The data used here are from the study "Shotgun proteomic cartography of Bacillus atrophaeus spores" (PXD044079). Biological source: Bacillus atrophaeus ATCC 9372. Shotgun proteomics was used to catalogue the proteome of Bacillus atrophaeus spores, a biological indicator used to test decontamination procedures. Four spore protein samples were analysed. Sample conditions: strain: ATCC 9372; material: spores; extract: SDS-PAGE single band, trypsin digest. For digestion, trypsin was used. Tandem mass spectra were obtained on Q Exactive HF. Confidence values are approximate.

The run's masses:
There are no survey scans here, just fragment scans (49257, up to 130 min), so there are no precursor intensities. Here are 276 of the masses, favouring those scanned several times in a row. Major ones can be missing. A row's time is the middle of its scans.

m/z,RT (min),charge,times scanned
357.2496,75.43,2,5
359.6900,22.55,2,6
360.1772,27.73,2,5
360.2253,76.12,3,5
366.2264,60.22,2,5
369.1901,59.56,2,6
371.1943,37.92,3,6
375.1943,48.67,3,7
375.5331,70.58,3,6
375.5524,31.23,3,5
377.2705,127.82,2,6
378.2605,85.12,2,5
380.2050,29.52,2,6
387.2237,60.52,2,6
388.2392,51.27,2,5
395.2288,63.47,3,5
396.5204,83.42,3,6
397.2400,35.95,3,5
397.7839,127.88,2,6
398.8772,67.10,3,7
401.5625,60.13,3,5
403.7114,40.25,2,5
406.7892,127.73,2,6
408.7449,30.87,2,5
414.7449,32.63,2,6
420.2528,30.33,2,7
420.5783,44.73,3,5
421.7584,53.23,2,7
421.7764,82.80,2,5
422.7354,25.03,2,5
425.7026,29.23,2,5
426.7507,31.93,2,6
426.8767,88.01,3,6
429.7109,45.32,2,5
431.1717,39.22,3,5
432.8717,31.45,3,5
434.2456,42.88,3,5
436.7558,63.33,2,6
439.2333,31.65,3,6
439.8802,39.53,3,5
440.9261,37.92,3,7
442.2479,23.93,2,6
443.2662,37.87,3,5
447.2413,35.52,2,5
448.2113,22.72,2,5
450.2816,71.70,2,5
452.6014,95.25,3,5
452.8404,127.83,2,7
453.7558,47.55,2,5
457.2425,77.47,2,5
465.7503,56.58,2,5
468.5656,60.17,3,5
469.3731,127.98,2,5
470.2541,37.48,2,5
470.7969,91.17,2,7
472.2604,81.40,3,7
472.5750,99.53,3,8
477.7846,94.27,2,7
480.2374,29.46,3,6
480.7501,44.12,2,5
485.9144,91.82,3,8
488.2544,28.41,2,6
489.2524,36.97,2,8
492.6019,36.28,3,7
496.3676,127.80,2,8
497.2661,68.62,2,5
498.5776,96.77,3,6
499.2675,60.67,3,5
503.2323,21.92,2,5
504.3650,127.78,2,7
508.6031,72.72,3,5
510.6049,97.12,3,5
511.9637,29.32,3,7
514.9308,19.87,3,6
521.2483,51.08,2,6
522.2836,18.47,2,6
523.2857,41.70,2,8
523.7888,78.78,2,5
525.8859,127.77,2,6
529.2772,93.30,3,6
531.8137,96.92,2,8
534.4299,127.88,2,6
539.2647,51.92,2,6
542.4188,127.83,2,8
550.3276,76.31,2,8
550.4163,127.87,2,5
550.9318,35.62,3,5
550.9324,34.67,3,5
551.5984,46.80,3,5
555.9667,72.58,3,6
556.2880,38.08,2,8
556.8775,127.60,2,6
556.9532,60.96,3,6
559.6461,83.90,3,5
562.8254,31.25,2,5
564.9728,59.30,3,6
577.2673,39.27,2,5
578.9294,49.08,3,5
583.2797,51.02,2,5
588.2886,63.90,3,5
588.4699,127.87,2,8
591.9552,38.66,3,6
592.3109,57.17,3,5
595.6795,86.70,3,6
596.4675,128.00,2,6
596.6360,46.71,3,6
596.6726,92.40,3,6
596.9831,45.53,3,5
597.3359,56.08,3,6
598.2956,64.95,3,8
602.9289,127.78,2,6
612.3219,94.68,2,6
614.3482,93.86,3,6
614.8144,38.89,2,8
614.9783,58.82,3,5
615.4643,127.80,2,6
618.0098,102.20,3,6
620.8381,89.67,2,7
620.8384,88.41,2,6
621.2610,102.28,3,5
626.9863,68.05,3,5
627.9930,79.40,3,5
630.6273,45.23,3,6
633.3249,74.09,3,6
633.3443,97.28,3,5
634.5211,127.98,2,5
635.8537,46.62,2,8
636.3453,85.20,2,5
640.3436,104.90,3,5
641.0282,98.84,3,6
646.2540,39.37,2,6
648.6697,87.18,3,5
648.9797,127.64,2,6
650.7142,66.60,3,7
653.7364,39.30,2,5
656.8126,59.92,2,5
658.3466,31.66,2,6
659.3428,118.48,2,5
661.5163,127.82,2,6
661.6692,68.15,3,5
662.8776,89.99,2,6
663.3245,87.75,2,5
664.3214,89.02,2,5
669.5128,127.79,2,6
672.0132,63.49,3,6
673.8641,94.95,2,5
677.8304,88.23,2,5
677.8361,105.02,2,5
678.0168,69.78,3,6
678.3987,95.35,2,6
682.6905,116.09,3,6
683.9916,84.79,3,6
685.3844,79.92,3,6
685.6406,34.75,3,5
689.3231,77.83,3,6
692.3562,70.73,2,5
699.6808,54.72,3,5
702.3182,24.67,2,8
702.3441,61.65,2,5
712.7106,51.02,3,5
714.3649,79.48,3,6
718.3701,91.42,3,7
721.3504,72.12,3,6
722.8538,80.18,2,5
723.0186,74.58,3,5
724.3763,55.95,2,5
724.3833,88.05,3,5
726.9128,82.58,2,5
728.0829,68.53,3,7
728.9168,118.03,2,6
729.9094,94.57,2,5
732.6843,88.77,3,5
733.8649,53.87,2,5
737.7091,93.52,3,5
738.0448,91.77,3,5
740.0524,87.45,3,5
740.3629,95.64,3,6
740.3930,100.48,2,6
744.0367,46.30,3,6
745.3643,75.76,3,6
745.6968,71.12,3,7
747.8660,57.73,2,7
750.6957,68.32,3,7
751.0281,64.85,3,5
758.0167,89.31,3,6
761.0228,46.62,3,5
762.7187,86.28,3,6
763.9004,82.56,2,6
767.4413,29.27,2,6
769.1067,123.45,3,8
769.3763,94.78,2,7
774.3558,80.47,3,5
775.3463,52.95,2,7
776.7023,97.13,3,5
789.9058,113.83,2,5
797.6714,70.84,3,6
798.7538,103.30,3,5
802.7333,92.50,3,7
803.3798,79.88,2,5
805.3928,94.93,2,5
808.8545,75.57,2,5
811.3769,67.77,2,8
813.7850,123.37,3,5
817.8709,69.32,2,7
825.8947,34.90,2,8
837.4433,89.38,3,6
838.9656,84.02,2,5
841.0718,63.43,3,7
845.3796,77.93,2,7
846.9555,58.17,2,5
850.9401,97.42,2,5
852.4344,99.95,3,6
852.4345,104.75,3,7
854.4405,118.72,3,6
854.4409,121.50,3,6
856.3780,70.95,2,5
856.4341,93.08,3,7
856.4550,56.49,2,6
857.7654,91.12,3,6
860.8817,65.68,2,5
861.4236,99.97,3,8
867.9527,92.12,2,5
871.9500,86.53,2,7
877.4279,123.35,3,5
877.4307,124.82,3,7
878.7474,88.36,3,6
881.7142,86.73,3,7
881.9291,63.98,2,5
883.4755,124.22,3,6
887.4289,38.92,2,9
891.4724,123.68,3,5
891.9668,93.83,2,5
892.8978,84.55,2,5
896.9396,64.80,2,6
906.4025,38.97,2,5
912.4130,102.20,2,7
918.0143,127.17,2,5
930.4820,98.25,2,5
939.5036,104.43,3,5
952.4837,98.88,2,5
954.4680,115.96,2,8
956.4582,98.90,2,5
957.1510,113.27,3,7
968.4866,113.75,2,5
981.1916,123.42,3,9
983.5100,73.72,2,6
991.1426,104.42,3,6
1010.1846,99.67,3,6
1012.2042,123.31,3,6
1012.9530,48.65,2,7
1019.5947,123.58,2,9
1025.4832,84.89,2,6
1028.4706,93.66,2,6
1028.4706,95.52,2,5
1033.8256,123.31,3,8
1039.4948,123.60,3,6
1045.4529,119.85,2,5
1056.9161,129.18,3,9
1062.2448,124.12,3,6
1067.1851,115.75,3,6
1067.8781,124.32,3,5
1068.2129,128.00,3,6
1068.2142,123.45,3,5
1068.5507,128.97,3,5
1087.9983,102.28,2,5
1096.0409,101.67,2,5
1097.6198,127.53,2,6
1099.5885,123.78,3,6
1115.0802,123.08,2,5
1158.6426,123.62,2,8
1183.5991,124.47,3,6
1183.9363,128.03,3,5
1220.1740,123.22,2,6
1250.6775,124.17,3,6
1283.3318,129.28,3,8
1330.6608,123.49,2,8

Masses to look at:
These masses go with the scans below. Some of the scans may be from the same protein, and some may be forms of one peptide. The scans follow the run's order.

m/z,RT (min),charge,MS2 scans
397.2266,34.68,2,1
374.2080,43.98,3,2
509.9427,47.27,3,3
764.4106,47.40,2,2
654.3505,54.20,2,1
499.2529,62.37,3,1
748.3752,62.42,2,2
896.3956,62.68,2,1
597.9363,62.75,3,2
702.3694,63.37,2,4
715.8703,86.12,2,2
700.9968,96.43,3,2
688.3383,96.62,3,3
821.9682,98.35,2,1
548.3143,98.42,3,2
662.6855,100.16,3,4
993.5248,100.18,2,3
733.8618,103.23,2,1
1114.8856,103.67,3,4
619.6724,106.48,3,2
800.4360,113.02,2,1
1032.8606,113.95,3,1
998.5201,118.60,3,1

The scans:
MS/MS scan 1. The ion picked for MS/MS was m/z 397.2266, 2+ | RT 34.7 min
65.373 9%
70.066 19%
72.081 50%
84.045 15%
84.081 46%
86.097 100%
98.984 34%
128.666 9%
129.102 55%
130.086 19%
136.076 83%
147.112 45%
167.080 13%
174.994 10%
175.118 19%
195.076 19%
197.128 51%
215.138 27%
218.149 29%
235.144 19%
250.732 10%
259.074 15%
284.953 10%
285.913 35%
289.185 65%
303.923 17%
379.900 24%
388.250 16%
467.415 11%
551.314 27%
Peaks accounted for:
147.112: y1
218.149: y2
289.185: y3
388.250: y4
551.314: y5
129.102: y1-H2O
130.086: y1-NH3
215.138: a2
72.081: immonium V
84.045: immonium E-H2O
84.081: immonium K-NH3
86.097: immonium L/I
136.076: immonium Y
Top hit: EIYVAAK
Probability correct: 90%
Other contenders: ELYVAAK, probability 10%
From: Probable transcriptional regulatory protein BATR1942_01025 (BATR1942_01025, A0ABM5LTS8)

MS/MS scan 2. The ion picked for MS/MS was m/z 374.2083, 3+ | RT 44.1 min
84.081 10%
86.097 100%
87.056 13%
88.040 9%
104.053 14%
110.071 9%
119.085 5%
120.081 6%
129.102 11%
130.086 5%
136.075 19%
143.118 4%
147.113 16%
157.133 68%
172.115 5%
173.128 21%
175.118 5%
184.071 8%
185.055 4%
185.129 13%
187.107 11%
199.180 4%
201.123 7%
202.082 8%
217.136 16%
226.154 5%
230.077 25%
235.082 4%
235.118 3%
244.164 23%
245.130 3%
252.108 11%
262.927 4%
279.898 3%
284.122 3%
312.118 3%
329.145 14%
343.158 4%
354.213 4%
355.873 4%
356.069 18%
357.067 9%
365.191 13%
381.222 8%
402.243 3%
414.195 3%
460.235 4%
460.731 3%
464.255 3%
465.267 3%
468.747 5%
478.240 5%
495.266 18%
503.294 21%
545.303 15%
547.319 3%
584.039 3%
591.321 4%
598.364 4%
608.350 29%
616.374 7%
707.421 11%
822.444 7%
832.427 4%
Peaks accounted for:
147.113: y1
244.164: y2
381.222: y3
495.266: y4
608.350: y5
707.421: y6
354.213: y6^2
822.444: y7
468.747: y8^2
185.129: b2
414.195: b4
129.102: y1-H2O
130.086: y1-NH3
226.154: y2-H2O
478.240: y4-NH3
591.321: y5-NH3
460.235: y8-NH3^2
157.133: a2
202.082: int. ND-CO
230.077: int. ND
235.118: int. HP
252.108: int. NH
329.145: int. NDV
343.158: int. LND
365.191: int. LNH
84.081: immonium K-NH3
86.097: immonium L/I
87.056: immonium N
88.040: immonium D
110.071: immonium H
Top hit: ALNDVLNHPK
Probability correct: 99%
Other contenders: -
From: ATP synthase subunit delta (atpH, A0ABN3ZEQ1)

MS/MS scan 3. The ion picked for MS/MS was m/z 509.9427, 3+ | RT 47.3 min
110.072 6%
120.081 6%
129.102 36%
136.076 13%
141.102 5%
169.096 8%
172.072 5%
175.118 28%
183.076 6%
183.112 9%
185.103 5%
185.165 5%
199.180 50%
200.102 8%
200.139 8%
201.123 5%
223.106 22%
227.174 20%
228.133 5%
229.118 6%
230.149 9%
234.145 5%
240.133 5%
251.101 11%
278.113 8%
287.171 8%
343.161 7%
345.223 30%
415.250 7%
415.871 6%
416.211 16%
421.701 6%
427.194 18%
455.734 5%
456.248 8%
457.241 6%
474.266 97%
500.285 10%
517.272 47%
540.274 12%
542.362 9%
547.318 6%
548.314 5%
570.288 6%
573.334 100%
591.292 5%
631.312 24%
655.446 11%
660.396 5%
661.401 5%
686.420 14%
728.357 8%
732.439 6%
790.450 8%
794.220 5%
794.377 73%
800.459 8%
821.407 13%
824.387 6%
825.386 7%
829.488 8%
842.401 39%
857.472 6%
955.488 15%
Peaks accounted for:
175.118: y1
345.223: y3
474.266: y4
573.334: y5
686.420: y6
800.459: y7
857.472: y8
230.149: b2
287.171: b3
416.211: b4
570.288: b6
728.357: b8
842.401: b9
421.701: b9^2
955.488: b10
457.241: y4-NH3
824.387: b9-H2O
172.072: int. GN
200.139: int. NI-CO
201.123: int. VE-CO
228.133: int. NI
229.118: int. VE
427.194: int. PGTGN
456.248: int. NIVE
540.274: int. PGTGNI
Top hit: TKGEPGTGNIVEAVR
Probability correct: 99%
Other contenders: -
From: Pyridoxal 5'-phosphate synthase subunit PdxS (pdxS, A0ABN3ZF65)

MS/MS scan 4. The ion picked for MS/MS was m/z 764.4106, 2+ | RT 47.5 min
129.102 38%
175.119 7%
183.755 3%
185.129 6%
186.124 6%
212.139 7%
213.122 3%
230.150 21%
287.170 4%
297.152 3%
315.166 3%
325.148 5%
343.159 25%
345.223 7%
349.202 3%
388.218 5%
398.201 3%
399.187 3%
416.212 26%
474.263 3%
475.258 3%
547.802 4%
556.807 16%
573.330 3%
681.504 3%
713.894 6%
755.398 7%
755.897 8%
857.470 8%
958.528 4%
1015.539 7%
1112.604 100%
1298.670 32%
Same neutral mass as scan 3, at another charge and at about the same time. Shared peaks include scan 3's b2, b3, b4, y1, y3, y4, y5 and y8.
Peaks accounted for:
175.119: y1
345.223: y3
474.263: y4
573.330: y5
857.470: y8
958.528: y9
1015.539: y10
1112.604: y11
556.807: y11^2
1298.670: y13
713.894: y14^2
230.150: b2
287.170: b3
416.212: b4
547.802: y11-H2O^2
212.139: b2-H2O
213.122: b2-NH3
398.201: b4-H2O
399.187: b4-NH3
388.218: a4
755.398: prec-H2O^2
755.897: prec-NH3^2
186.124: int. KG
315.166: int. KGE
Top hit: TKGEPGTGNIVEAVR
Probability correct: 99%
Other contenders: -
From: Pyridoxal 5'-phosphate synthase subunit PdxS (pdxS, A0ABN3ZF65)

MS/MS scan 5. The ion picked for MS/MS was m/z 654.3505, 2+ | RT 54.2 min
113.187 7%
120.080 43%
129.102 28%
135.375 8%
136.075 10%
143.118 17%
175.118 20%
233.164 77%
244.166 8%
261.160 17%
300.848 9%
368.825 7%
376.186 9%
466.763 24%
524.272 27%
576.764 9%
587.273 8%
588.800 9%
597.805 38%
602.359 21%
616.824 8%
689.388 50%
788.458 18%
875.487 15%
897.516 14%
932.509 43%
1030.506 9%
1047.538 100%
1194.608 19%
Peaks accounted for:
175.118: y1
602.359: y5
689.388: y6
788.458: y7
875.487: y8
932.509: y9
466.763: y9^2
1047.538: y10
524.272: y10^2
1194.608: y11
597.805: y11^2
261.160: b2
376.186: b3
1030.506: y10-NH3
588.800: y11-H2O^2
233.164: a2
120.080: immonium F
Top hit: IFDGSVSGKLER
Probability correct: 99%
Other contenders: -
From: ATP synthase subunit delta (atpH, A0ABN3ZEQ1)

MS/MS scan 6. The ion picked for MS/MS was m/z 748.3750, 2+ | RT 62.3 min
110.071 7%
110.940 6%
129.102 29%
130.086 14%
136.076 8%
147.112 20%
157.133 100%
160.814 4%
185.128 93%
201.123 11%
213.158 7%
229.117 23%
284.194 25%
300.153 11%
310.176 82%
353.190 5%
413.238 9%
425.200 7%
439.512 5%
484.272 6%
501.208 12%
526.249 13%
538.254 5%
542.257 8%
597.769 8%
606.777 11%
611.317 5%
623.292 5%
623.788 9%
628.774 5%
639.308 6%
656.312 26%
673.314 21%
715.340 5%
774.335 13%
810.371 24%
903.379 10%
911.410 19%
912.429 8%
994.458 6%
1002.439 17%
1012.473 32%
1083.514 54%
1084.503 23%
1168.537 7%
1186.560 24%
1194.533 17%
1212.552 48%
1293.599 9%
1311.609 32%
Peaks accounted for:
147.112: y1
310.176: y2
425.200: y3
526.249: y4
673.314: y5
810.371: y6
911.410: y7
1012.473: y8
1083.514: y9
542.257: y9^2
1212.552: y10
606.777: y10^2
1311.609: y11
656.312: y11^2
185.128: b2
284.194: b3
413.238: b4
484.272: b5
1186.560: b11
129.102: y1-H2O
130.086: y1-NH3
994.458: y8-H2O
1194.533: y10-H2O
597.769: y10-H2O^2
1293.599: y11-H2O
157.133: a2
201.123: int. VE-CO
213.158: int. IV
229.117: int. VE
300.153: int. VEA
501.208: int. HFTD
110.071: immonium H
136.076: immonium Y
Top hit: AIVEATTHFTDYK
Probability correct: 99%
Other contenders: -
From: Pyridoxal 5'-phosphate synthase subunit PdxS (pdxS, A0ABN3ZF65)

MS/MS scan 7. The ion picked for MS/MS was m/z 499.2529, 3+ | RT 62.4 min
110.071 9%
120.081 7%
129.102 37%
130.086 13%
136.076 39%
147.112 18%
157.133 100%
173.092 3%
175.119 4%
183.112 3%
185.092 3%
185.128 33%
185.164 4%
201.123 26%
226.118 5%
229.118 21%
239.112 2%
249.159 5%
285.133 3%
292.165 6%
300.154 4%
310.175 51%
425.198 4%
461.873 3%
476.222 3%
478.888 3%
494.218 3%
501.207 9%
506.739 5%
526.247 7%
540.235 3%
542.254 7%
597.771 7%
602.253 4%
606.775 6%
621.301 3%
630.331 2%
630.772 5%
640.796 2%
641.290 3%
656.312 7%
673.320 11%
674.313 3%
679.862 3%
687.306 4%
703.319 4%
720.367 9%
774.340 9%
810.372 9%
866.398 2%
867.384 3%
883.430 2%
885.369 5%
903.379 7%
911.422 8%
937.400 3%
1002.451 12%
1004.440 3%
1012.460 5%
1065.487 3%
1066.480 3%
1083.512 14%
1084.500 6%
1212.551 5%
The same neutral mass as scan 6, at another charge and at about the same time. Shared peaks include scan 6's y6, y7, y8, y9, y9^2, y10, y10^2 and y11^2.
Peaks accounted for:
147.112: y1
310.175: y2
425.198: y3
526.247: y4
673.320: y5
810.372: y6
911.422: y7
1012.460: y8
506.739: y8^2
1083.512: y9
542.254: y9^2
1212.551: y10
606.775: y10^2
656.312: y11^2
185.128: b2
129.102: y1-H2O
130.086: y1-NH3
292.165: y2-H2O
1065.487: y9-H2O
1066.480: y9-NH3
597.771: y10-H2O^2
157.133: a2
173.092: int. AT
201.123: int. VE-CO
229.118: int. VE
239.112: int. TH
285.133: int. HF
300.154: int. VEA
501.207: int. HFTD
110.071: immonium H
120.081: immonium F
136.076: immonium Y
Top hit: AIVEATTHFTDYK
Probability correct: 99%
Other contenders: -
From: Pyridoxal 5'-phosphate synthase subunit PdxS (pdxS, A0ABN3ZF65)

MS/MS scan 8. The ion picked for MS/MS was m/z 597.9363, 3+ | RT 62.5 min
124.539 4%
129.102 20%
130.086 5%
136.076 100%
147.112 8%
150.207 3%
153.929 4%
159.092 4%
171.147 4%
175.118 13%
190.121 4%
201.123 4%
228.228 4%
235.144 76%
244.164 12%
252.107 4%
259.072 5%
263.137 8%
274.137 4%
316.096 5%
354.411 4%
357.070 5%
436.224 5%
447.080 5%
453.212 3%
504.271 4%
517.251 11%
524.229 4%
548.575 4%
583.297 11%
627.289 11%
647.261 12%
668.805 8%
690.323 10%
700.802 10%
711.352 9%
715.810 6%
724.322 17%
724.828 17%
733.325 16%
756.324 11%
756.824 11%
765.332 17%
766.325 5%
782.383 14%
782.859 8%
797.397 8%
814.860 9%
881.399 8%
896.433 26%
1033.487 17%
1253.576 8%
Peaks accounted for:
175.118: y1
436.224: y3
583.297: y4
711.352: y5
782.383: y6
896.433: y7
1033.487: y8
517.251: y8^2
1253.576: y10
627.289: y10^2
700.802: y11^2
765.332: y12^2
814.860: y13^2
263.137: b2
668.805: y11-CH4SO^2
733.325: y12-CH4SO^2
756.324: y12-H2O^2
756.824: y12-NH3^2
782.859: y13-CH4SO^2
235.144: a2
252.107: int. HN
136.076: immonium Y
Top hit: YVEM[Oxidation]GYHNAQFNFR
Probability correct: 99%
Other contenders: -
From: CotJC protein (BATR1942_10415, A0ABM5LYM1)

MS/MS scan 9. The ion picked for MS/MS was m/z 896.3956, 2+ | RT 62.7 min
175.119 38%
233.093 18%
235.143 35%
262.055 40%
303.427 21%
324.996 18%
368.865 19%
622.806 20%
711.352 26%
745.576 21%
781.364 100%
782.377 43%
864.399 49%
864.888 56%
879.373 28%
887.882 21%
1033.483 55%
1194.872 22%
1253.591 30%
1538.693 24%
The same neutral mass as scan 8, in a different charge state and at about the same time. The peaks in common include that scan's y1, y5, y8 and y10.
Peaks accounted for:
175.119: y1
711.352: y5
1033.483: y8
1253.591: y10
235.143: a2
864.399: prec-CH4SO^2
887.882: prec-NH3^2
Top hit: YVEM[Oxidation]GYHNAQFNFR
Probability correct: 90%
Other contenders: -
From: CotJC protein (BATR1942_10415, A0ABM5LYM1)

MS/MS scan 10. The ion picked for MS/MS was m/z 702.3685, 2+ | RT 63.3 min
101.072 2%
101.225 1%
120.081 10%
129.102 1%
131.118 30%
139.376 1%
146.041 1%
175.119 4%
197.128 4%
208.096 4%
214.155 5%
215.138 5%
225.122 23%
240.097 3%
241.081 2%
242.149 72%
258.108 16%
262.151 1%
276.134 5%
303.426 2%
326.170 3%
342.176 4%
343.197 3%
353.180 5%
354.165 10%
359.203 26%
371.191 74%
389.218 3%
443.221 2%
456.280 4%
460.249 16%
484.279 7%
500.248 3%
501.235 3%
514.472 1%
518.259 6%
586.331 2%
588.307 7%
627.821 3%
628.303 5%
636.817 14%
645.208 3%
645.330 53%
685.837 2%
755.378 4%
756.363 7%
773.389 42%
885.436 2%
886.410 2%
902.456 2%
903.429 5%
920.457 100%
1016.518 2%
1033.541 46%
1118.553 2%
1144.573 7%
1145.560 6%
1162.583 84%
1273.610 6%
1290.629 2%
Peaks accounted for:
175.119: y1
262.151: y2
359.203: y3
460.249: y4
588.307: y5
645.330: y6
773.389: y7
920.457: y8
1033.541: y9
1162.583: y10
242.149: b2
371.191: b3
484.279: b4
342.176: y3-NH3
443.221: y4-NH3
628.303: y6-NH3
755.378: y7-H2O
756.363: y7-NH3
903.429: y8-NH3
1016.518: y9-NH3
1144.573: y10-H2O
1145.560: y10-NH3
1273.610: y11-NH3
636.817: y11-H2O^2
225.122: b2-NH3
353.180: b3-H2O
354.165: b3-NH3
214.155: a2
343.197: a3
456.280: a4
240.097: int. QE-H2O
258.108: int. QE
276.134: int. FQ
389.218: int. IFQ
518.259: int. QEIF
101.072: immonium Q
120.081: immonium F
Top hit: IQEIFQGQTPSR
Probability correct: 99%
Other contenders: -
From: CotJC protein (BATR1942_10415, A0ABM5LYM1)

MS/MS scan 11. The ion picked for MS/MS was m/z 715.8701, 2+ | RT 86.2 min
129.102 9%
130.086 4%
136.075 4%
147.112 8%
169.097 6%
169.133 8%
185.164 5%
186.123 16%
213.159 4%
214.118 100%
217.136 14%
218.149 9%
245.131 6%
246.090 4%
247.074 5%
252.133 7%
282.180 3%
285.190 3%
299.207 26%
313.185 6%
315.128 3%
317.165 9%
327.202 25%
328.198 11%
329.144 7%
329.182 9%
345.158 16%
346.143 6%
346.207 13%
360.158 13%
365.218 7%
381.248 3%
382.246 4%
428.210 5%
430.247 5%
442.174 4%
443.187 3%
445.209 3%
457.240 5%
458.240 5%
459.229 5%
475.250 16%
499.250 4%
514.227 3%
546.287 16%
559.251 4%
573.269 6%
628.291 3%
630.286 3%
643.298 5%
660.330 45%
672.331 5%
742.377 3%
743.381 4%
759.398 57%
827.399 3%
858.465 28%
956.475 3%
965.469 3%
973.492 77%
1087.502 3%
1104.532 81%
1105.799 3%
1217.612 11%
Peaks accounted for:
147.112: y1
218.149: y2
346.207: y3
475.250: y4
546.287: y5
660.330: y6
759.398: y7
858.465: y8
973.492: y9
1104.532: y10
1217.612: y11
214.118: b3
327.202: b4
458.240: b5
573.269: b6
672.331: b7
129.102: y1-H2O
130.086: y1-NH3
328.198: y3-H2O
329.182: y3-NH3
457.240: y4-H2O
643.298: y6-NH3
742.377: y7-NH3
1087.502: y10-NH3
186.123: a3
299.207: a4
430.247: a5
185.164: int. VI-CO
213.159: int. VI
217.136: int. IM-CO
245.131: int. IM
247.074: int. MD
313.185: int. VVN
315.128: int. NAE
329.144: int. AEQ
346.143: int. MDV
360.158: int. IMD
428.210: int. DVVN
443.187: int. NAEQ
445.209: int. MDVV
459.229: int. VIMD
Top hit: GGVIMDVVNAEQAK
Probability correct: 99%
Other contenders: -
From: Pyridoxal 5'-phosphate synthase subunit PdxS (pdxS, A0ABN3ZF65)

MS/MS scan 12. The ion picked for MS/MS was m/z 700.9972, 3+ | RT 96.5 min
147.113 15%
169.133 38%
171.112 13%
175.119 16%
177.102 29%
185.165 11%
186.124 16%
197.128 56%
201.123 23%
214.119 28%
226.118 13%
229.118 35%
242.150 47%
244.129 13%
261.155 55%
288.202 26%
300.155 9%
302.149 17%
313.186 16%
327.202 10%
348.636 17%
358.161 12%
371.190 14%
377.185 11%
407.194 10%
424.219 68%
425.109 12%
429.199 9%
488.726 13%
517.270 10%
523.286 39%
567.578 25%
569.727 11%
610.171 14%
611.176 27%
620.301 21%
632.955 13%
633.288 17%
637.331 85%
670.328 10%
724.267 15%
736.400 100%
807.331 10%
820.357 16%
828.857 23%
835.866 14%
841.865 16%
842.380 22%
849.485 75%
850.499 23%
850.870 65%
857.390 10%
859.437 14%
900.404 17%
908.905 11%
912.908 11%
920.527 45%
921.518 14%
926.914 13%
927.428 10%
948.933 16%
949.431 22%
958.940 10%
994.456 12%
Peaks accounted for:
175.119: y1
517.270: y5
994.456: y9
850.870: y15^2
900.404: y16^2
948.933: y17^2
302.149: b3
488.726: y9-H2O^2
841.865: y15-H2O^2
842.380: y15-NH3^2
177.102: a2
949.431: y17^2 isotope
Top hit: GFPVPTLPEM[Oxidation]PNEHSPGTR + a sodium ion in place of a proton (+21.982 Da) (site open)
Probability correct: 35%
Other contenders: -
From: CotJC protein (BATR1942_10415, A0ABM5LYM1), if the peptide is right

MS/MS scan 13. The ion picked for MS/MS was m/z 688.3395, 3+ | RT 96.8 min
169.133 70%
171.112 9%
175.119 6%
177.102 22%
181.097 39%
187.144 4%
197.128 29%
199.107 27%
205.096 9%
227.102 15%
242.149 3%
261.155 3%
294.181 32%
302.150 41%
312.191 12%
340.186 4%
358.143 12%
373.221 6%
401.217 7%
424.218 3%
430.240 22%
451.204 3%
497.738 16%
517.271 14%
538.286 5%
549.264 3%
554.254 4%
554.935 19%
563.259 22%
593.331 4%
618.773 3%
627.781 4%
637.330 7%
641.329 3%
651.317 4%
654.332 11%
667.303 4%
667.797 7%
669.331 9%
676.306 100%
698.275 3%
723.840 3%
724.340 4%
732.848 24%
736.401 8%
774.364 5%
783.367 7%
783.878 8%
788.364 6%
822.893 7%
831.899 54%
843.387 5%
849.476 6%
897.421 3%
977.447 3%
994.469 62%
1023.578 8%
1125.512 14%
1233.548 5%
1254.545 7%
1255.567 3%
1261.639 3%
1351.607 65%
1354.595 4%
Peaks accounted for:
175.119: y1
430.240: y4
517.271: y5
654.332: y6
783.367: y7
897.421: y8
994.469: y9
497.738: y9^2
1125.512: y10
563.259: y10^2
1254.545: y11
627.781: y11^2
1351.607: y12
676.306: y12^2
732.848: y13^2
831.899: y15^2
669.331: y18^3
205.096: b2
302.150: b3
401.217: b4
977.447: y9-NH3
554.254: y10-H2O^2
618.773: y11-H2O^2
667.303: y12-H2O^2
667.797: y12-NH3^2
723.840: y13-H2O^2
724.340: y13-NH3^2
774.364: y14-H2O^2
822.893: y15-H2O^2
177.102: a2
373.221: a4
169.133: int. PV-CO
171.112: int. PT-CO
181.097: int. PT-H2O
197.128: int. PV
199.107: int. PT
227.102: int. PE
294.181: int. PVP
312.191: int. PTL
340.186: int. LPE
358.143: int. PEM
538.286: int. PTLPE
698.275: int. PEMPNE
Top hit: GFPVPTLPEMPNEHSPGTR
Probability correct: 99%
Other contenders: -
From: CotJC protein (BATR1942_10415, A0ABM5LYM1)

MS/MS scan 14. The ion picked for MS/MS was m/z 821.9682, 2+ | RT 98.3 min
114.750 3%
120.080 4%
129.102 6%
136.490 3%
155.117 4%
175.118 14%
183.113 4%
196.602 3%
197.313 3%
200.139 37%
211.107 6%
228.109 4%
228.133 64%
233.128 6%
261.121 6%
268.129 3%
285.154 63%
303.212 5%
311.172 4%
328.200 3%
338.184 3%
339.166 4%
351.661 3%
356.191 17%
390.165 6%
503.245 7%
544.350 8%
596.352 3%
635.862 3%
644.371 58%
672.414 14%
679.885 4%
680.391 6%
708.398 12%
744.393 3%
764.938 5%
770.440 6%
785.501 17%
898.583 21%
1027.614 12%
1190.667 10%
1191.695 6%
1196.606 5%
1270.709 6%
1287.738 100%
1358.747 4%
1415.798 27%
Peaks accounted for:
175.118: y1
303.212: y2
544.350: y4
672.414: y5
785.501: y6
898.583: y7
1027.614: y8
1190.667: y9
1287.738: y10
644.371: y10^2
1358.747: y11
679.885: y11^2
1415.798: y12
708.398: y12^2
764.938: y13^2
228.133: b2
285.154: b3
356.191: b4
1270.709: y10-NH3
635.862: y10-NH3^2
211.107: b2-NH3
268.129: b3-NH3
338.184: b4-H2O
339.166: b4-NH3
200.139: a2
233.128: int. PY-CO
261.121: int. PY
390.165: int. PYE
503.245: int. PYEL
744.393: int. PYELLQ
680.391: y11^2 isotope
Top hit: NLGAPYELLQQIKR
Probability correct: 99%
Other contenders: -
From: Pyridoxal 5'-phosphate synthase subunit PdxS (pdxS, A0ABN3ZF65)

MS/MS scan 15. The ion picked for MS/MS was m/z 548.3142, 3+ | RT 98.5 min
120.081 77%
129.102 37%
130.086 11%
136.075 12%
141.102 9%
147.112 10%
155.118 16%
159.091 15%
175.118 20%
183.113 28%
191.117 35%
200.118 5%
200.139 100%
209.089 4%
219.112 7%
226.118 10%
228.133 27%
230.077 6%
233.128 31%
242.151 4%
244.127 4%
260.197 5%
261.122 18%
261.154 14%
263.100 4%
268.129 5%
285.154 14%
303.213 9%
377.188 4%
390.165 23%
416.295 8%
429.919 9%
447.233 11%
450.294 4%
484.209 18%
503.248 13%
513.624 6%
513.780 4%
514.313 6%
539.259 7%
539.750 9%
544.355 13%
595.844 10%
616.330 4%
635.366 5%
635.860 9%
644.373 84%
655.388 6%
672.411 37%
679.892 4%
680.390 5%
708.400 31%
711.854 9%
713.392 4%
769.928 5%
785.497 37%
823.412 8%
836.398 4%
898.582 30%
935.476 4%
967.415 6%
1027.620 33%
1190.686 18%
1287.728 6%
The same neutral mass as scan 14, in a different charge state and at about the same time. Recurring here: that scan's y6, y7, y8, y9, y10, y10^2, y11^2 and y12^2.
Peaks accounted for:
175.118: y1
303.213: y2
416.295: y3
544.355: y4
672.411: y5
785.497: y6
898.582: y7
1027.620: y8
514.313: y8^2
1190.686: y9
595.844: y9^2
1287.728: y10
644.373: y10^2
679.892: y11^2
708.400: y12^2
228.133: b2
285.154: b3
655.388: y5-NH3
635.366: y10-H2O^2
635.860: y10-NH3^2
268.129: b3-NH3
200.139: a2
226.118: int. GAP
233.128: int. PY-CO
242.151: int. LQ
261.122: int. PY
390.165: int. PYE
503.248: int. PYEL
616.330: int. PYELL
136.075: immonium Y
680.390: y11^2 isotope
Top hit: NLGAPYELLQQIKR
Probability correct: 99%
Other contenders: -
From: Pyridoxal 5'-phosphate synthase subunit PdxS (pdxS, A0ABN3ZF65)

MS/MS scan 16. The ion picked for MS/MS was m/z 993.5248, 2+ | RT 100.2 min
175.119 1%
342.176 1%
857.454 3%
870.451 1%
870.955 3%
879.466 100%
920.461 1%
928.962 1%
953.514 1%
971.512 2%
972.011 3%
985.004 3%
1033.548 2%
Compared with scan 10, this peptide measures about 582.31 Da heavier. Shared peaks include that scan's y1, y8 and y9. Moved by the same mass: scan 10's b3 to 953.514 (b8 here).
Peaks accounted for:
175.119: y1
920.461: y8
1033.548: y9
879.466: y15^2
953.514: b8
342.176: y3-NH3
870.451: y15-H2O^2
870.955: y15-NH3^2
985.004: prec-NH3^2
Top hit: LDPTRIQEIFQGQTPSR
Probability correct: 90%
Other contenders: -
From: CotJC protein (BATR1942_10415, A0ABM5LYM1)

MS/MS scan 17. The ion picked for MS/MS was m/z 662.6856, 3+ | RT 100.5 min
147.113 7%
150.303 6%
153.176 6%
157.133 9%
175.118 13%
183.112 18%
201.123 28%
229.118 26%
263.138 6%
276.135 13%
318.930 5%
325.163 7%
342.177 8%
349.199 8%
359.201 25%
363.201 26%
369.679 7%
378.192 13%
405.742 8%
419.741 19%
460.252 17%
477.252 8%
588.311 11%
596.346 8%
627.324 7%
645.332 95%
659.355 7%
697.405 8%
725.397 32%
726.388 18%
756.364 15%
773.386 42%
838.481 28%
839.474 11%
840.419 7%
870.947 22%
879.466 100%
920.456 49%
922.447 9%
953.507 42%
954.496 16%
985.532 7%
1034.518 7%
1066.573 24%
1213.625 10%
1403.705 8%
The same neutral mass as scan 16, at another charge and at about the same time. Shared peaks include scan 16's b8, y1, y8 and y15^2.
Peaks accounted for:
175.118: y1
359.201: y3
460.252: y4
588.311: y5
645.332: y6
773.386: y7
920.456: y8
1403.705: y12
879.466: y15^2
229.118: b2
953.507: b8
477.252: b8^2
1066.573: b9
342.177: y3-NH3
627.324: y6-H2O
756.364: y7-NH3
378.192: y7-H2O^2
870.947: y15-NH3^2
201.123: a2
276.135: int. FQ
596.346: int. PTRIQ
725.397: int. PTRIQE
Top hit: LDPTRIQEIFQGQTPSR
Probability correct: 99%
Other contenders: -
From: CotJC protein (BATR1942_10415, A0ABM5LYM1)

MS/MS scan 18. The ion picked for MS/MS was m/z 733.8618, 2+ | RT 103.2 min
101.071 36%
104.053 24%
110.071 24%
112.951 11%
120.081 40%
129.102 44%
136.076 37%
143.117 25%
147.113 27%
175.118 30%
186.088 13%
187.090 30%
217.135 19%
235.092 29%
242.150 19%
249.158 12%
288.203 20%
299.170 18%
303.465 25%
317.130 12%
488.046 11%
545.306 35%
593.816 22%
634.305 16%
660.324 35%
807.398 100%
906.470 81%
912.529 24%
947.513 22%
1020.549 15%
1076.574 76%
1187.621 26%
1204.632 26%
Peaks accounted for:
175.118: y1
288.203: y2
545.306: y4
906.470: y7
1076.574: y9
1204.632: y10
660.324: b6
807.398: b7
1187.621: y10-NH3
593.816: y10-H2O^2
235.092: a2
186.088: int. QG
299.170: int. QGL
317.130: int. MQG
101.071: immonium Q
104.053: immonium M
120.081: immonium F
Top hit: MMQGLVFDQELR
Probability correct: 99%
Other contenders: -
From: Spore coat protein (BATR1942_01975, A0ABN3Z9P2)

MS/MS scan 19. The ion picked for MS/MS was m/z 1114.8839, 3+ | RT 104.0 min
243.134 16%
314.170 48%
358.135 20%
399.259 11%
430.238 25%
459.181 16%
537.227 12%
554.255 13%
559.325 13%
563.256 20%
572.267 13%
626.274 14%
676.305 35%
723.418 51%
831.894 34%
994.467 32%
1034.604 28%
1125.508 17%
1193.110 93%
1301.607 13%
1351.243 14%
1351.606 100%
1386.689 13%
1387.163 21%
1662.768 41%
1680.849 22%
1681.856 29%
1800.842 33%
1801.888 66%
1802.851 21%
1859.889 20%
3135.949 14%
Against scan 13, this peptide measures about 1279.63 Da heavier. Shared peaks include that scan's y4, y9, y10, y10^2, y12, y12^2 and y15^2. Shifted by that mass: scan 13's b4 to 1680.849 (b16 here).
Peaks accounted for:
430.238: y4
994.467: y9
1125.508: y10
563.256: y10^2
1351.606: y12
676.305: y12^2
1662.768: y15
831.894: y15^2
1193.110: y22^2
358.135: b3
459.181: b4
572.267: b5
1680.849: b16
554.255: b5-H2O
626.274: b6-NH3
1681.856: b16 isotope
Top hit: NNETLAVTDPPKGFPVPTLPEMPNEHSPGTR
Probability correct: 90%
Other contenders: -
From: CotJC protein (BATR1942_10415, A0ABM5LYM1)

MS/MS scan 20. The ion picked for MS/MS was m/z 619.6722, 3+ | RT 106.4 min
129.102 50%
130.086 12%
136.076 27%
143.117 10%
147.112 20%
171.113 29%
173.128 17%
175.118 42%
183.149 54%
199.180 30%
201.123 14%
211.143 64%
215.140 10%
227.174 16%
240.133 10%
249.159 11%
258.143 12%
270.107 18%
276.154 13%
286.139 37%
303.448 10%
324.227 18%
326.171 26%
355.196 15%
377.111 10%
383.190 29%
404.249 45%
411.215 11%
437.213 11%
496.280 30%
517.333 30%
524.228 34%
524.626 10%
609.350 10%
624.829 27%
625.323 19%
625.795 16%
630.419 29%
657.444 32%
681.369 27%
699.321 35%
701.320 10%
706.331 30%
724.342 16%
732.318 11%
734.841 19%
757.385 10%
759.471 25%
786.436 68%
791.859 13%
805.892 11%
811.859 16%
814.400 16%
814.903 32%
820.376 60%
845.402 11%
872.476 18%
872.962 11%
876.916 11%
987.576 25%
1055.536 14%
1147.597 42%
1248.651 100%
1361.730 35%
Peaks accounted for:
147.112: y1
276.154: y2
404.249: y3
517.333: y4
630.419: y5
759.471: y6
987.576: y8
1147.597: y9
1248.651: y10
624.829: y10^2
1361.730: y11
681.369: y11^2
786.436: y13^2
524.626: y13^3
872.476: y15^2
171.113: b2
286.139: b3
383.190: b4
496.280: b5
609.350: b6
129.102: y1-H2O
130.086: y1-NH3
143.117: a2
258.143: a3
355.196: a4
183.149: int. PL-CO
199.180: int. LI-CO
211.143: int. PL
215.140: int. IT
227.174: int. LI
270.107: int. GDP
324.227: int. PLI
326.171: int. DPL
377.111: int. TC[Carbamidomethyl]D
Top hit: IGDPLITC[Carbamidomethyl]DLELIKEK
Probability correct: 99%
Other contenders: -
From: Phosphotransferase system enzyme IIA component (BATR1942_08975, A0ABM5LXX6)

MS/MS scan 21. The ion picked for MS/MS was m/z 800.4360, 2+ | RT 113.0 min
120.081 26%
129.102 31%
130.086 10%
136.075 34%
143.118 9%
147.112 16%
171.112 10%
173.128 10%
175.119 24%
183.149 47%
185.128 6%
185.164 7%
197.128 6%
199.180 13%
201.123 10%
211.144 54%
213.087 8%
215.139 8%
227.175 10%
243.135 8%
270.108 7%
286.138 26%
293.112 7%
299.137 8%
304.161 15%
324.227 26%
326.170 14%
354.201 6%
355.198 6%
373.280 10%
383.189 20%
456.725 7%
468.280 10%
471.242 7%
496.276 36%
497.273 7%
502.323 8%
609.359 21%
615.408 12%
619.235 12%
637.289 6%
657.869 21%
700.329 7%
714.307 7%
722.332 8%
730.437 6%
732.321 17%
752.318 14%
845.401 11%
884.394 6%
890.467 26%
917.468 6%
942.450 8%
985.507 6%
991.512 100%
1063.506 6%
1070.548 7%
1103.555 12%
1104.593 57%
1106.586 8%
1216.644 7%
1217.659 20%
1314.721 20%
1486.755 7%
Relative to scan 20, this peptide measures about 257.14 Da lighter. The peaks in common include scan 20's b2, b3, b4, b5, b6 and y1. Shifted by that mass: that scan's y5 to 373.280 (y3 here), y6 to 502.323 (y4 here), y8 to 730.437 (y6 here), y9 to 890.467 (y7 here), y10 to 991.512 (y8 here).
Peaks accounted for:
147.112: y1
373.280: y3
502.323: y4
615.408: y5
730.437: y6
890.467: y7
991.512: y8
1104.593: y9
1217.659: y10
1314.721: y11
657.869: y11^2
1486.755: y13
171.112: b2
286.138: b3
383.189: b4
496.276: b5
609.359: b6
129.102: y1-H2O
130.086: y1-NH3
143.118: a2
355.198: a4
468.280: a5
183.149: int. PL-CO
197.128: int. IT-H2O
199.180: int. LI-CO
211.144: int. PL
213.087: int. DP
215.139: int. IT
227.175: int. LI
243.135: int. LE
270.108: int. GDP
324.227: int. PLI
326.170: int. DPL
471.242: int. DLEL
700.329: int. PLITC[Carbamidomethyl]D
Top hit: IGDPLITC[Carbamidomethyl]DLELIK
Probability correct: 99%
Other contenders: -
From: Phosphotransferase system enzyme IIA component (BATR1942_08975, A0ABM5LXX6)

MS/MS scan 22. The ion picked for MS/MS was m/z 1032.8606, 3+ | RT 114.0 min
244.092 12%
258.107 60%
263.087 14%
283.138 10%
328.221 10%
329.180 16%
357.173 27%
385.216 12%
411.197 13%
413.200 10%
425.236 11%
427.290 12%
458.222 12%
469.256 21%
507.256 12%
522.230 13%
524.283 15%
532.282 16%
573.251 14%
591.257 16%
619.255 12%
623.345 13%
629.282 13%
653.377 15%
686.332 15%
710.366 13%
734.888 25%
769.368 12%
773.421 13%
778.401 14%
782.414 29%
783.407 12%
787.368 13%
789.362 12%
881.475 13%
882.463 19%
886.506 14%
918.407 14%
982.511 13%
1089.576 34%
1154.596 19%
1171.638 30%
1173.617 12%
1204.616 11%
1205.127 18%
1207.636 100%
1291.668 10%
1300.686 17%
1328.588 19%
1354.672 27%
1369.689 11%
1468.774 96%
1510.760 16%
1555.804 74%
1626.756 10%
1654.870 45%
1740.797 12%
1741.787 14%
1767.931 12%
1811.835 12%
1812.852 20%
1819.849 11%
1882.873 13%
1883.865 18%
Peaks accounted for:
385.216: y3
532.282: y4
773.421: y6
886.506: y7
1171.638: y10
1300.686: y11
1468.774: y13
734.888: y13^2
1555.804: y14
778.401: y14^2
1654.870: y15
1767.931: y16
1089.576: y21^2
263.087: b2
619.255: b6
789.362: b8
918.407: b9
1328.588: b14
1154.596: y10-NH3
1354.672: y12-NH3
591.257: a6
244.092: int. GEG
258.107: int. AEG
283.138: int. PAN
357.173: int. GEGI
411.197: int. PANGA
524.283: int. PANGAI
Top hit: MMGEGIAVEPANGAIVSPAEGEVIQLFHTK picked at isotope +1
Probability correct: 90%
Other contenders: -
From: Phosphotransferase system enzyme IIA component (BATR1942_08975, A0ABM5LXX6)

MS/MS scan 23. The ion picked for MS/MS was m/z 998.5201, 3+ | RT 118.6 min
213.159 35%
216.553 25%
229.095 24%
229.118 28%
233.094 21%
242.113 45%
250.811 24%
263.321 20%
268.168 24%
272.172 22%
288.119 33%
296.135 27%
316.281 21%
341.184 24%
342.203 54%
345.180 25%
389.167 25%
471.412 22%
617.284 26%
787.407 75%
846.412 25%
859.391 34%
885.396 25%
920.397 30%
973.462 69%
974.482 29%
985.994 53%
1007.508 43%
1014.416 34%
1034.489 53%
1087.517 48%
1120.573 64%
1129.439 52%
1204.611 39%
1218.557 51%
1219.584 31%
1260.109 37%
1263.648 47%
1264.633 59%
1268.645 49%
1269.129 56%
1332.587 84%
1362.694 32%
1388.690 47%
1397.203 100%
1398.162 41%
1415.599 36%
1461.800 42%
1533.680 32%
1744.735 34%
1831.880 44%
Peaks accounted for:
787.407: y7
973.462: y9
1087.517: y10
1218.557: y11
1332.587: y12
1831.880: y17
1034.489: y19^2
1268.645: y23^2
1397.203: y26^2
345.180: b4
1260.109: y23-NH3^2
1388.690: y26-NH3^2
Top hit: TVSGIELLIHVGLETVNMNGEGFEAHVK
Probability correct: 90%
Other contenders: -
From: Phosphotransferase system enzyme IIA component (BATR1942_08975, A0ABM5LXX6)

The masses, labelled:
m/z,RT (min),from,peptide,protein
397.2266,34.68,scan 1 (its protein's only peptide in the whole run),EIYVAAK,Probable transcriptional regulatory protein BATR1942_01025 (A0ABM5LTS8) (rests on one peptide)
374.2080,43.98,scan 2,ALNDVLNHPK,atpH
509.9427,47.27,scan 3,TKGEPGTGNIVEAVR,pdxS
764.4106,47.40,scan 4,TKGEPGTGNIVEAVR,pdxS
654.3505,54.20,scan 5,IFDGSVSGKLER,atpH
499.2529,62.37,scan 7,AIVEATTHFTDYK,pdxS
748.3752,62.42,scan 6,AIVEATTHFTDYK,pdxS
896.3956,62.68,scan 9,YVEM[Oxidation]GYHNAQFNFR,CotJC protein (A0ABM5LYM1)
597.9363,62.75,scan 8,YVEM[Oxidation]GYHNAQFNFR,CotJC protein (A0ABM5LYM1)
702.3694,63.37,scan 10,IQEIFQGQTPSR,CotJC protein (A0ABM5LYM1)
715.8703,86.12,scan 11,GGVIMDVVNAEQAK,pdxS
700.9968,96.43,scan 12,"GFPVPTLPEM[Oxidation]PNEHSPGTR and a sodium ion in place of a proton (+21.982 Da), position not fixed by the fragments (only a guess)","CotJC protein (A0ABM5LYM1), if the peptide is right"
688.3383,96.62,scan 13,GFPVPTLPEMPNEHSPGTR,CotJC protein (A0ABM5LYM1)
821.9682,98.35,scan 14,NLGAPYELLQQIKR,pdxS
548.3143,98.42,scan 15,NLGAPYELLQQIKR,pdxS
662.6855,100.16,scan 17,LDPTRIQEIFQGQTPSR,CotJC protein (A0ABM5LYM1)
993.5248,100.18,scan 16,LDPTRIQEIFQGQTPSR,CotJC protein (A0ABM5LYM1)
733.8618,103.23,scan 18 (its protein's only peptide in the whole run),MMQGLVFDQELR,Spore coat protein (A0ABN3Z9P2) (rests on one peptide)
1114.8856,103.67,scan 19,NNETLAVTDPPKGFPVPTLPEMPNEHSPGTR,CotJC protein (A0ABM5LYM1)
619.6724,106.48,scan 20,IGDPLITC[Carbamidomethyl]DLELIKEK,Phosphotransferase system enzyme IIA component (A0ABM5LXX6)
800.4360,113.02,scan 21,IGDPLITC[Carbamidomethyl]DLELIK,Phosphotransferase system enzyme IIA component (A0ABM5LXX6)
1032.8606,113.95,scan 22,MMGEGIAVEPANGAIVSPAEGEVIQLFHTK picked at isotope +1,Phosphotransferase system enzyme IIA component (A0ABM5LXX6)
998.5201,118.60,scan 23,TVSGIELLIHVGLETVNMNGEGFEAHVK,Phosphotransferase system enzyme IIA component (A0ABM5LXX6)

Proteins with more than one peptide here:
- Scans 2 and 5: 2 peptides of ATP synthase subunit delta (atpH, A0ABN3ZEQ1). These scans cover residues 43-52 and 160-171 of its 181 residues.
- Scans 3, 4, 6, 7, 11, 14 and 15: 4 peptides of Pyridoxal 5'-phosphate synthase subunit PdxS (pdxS, A0ABN3ZF65). These scans cover residues 19-32, 148-162, 188-201 and 250-262 of its 294 residues.
- Scans 8, 9, 10, 13, 16, 17 and 19: 5 peptides of CotJC protein (BATR1942_10415, A0ABM5LYM1). These scans cover residues 220-281 of its 285 residues. Scan 12 may belong here too.
- Scans 20, 21, 22 and 23: 4 peptides of Phosphotransferase system enzyme IIA component (BATR1942_08975, A0ABM5LXX6). These scans cover residues 43-72, 79-106 and 113-128 of its 168 residues.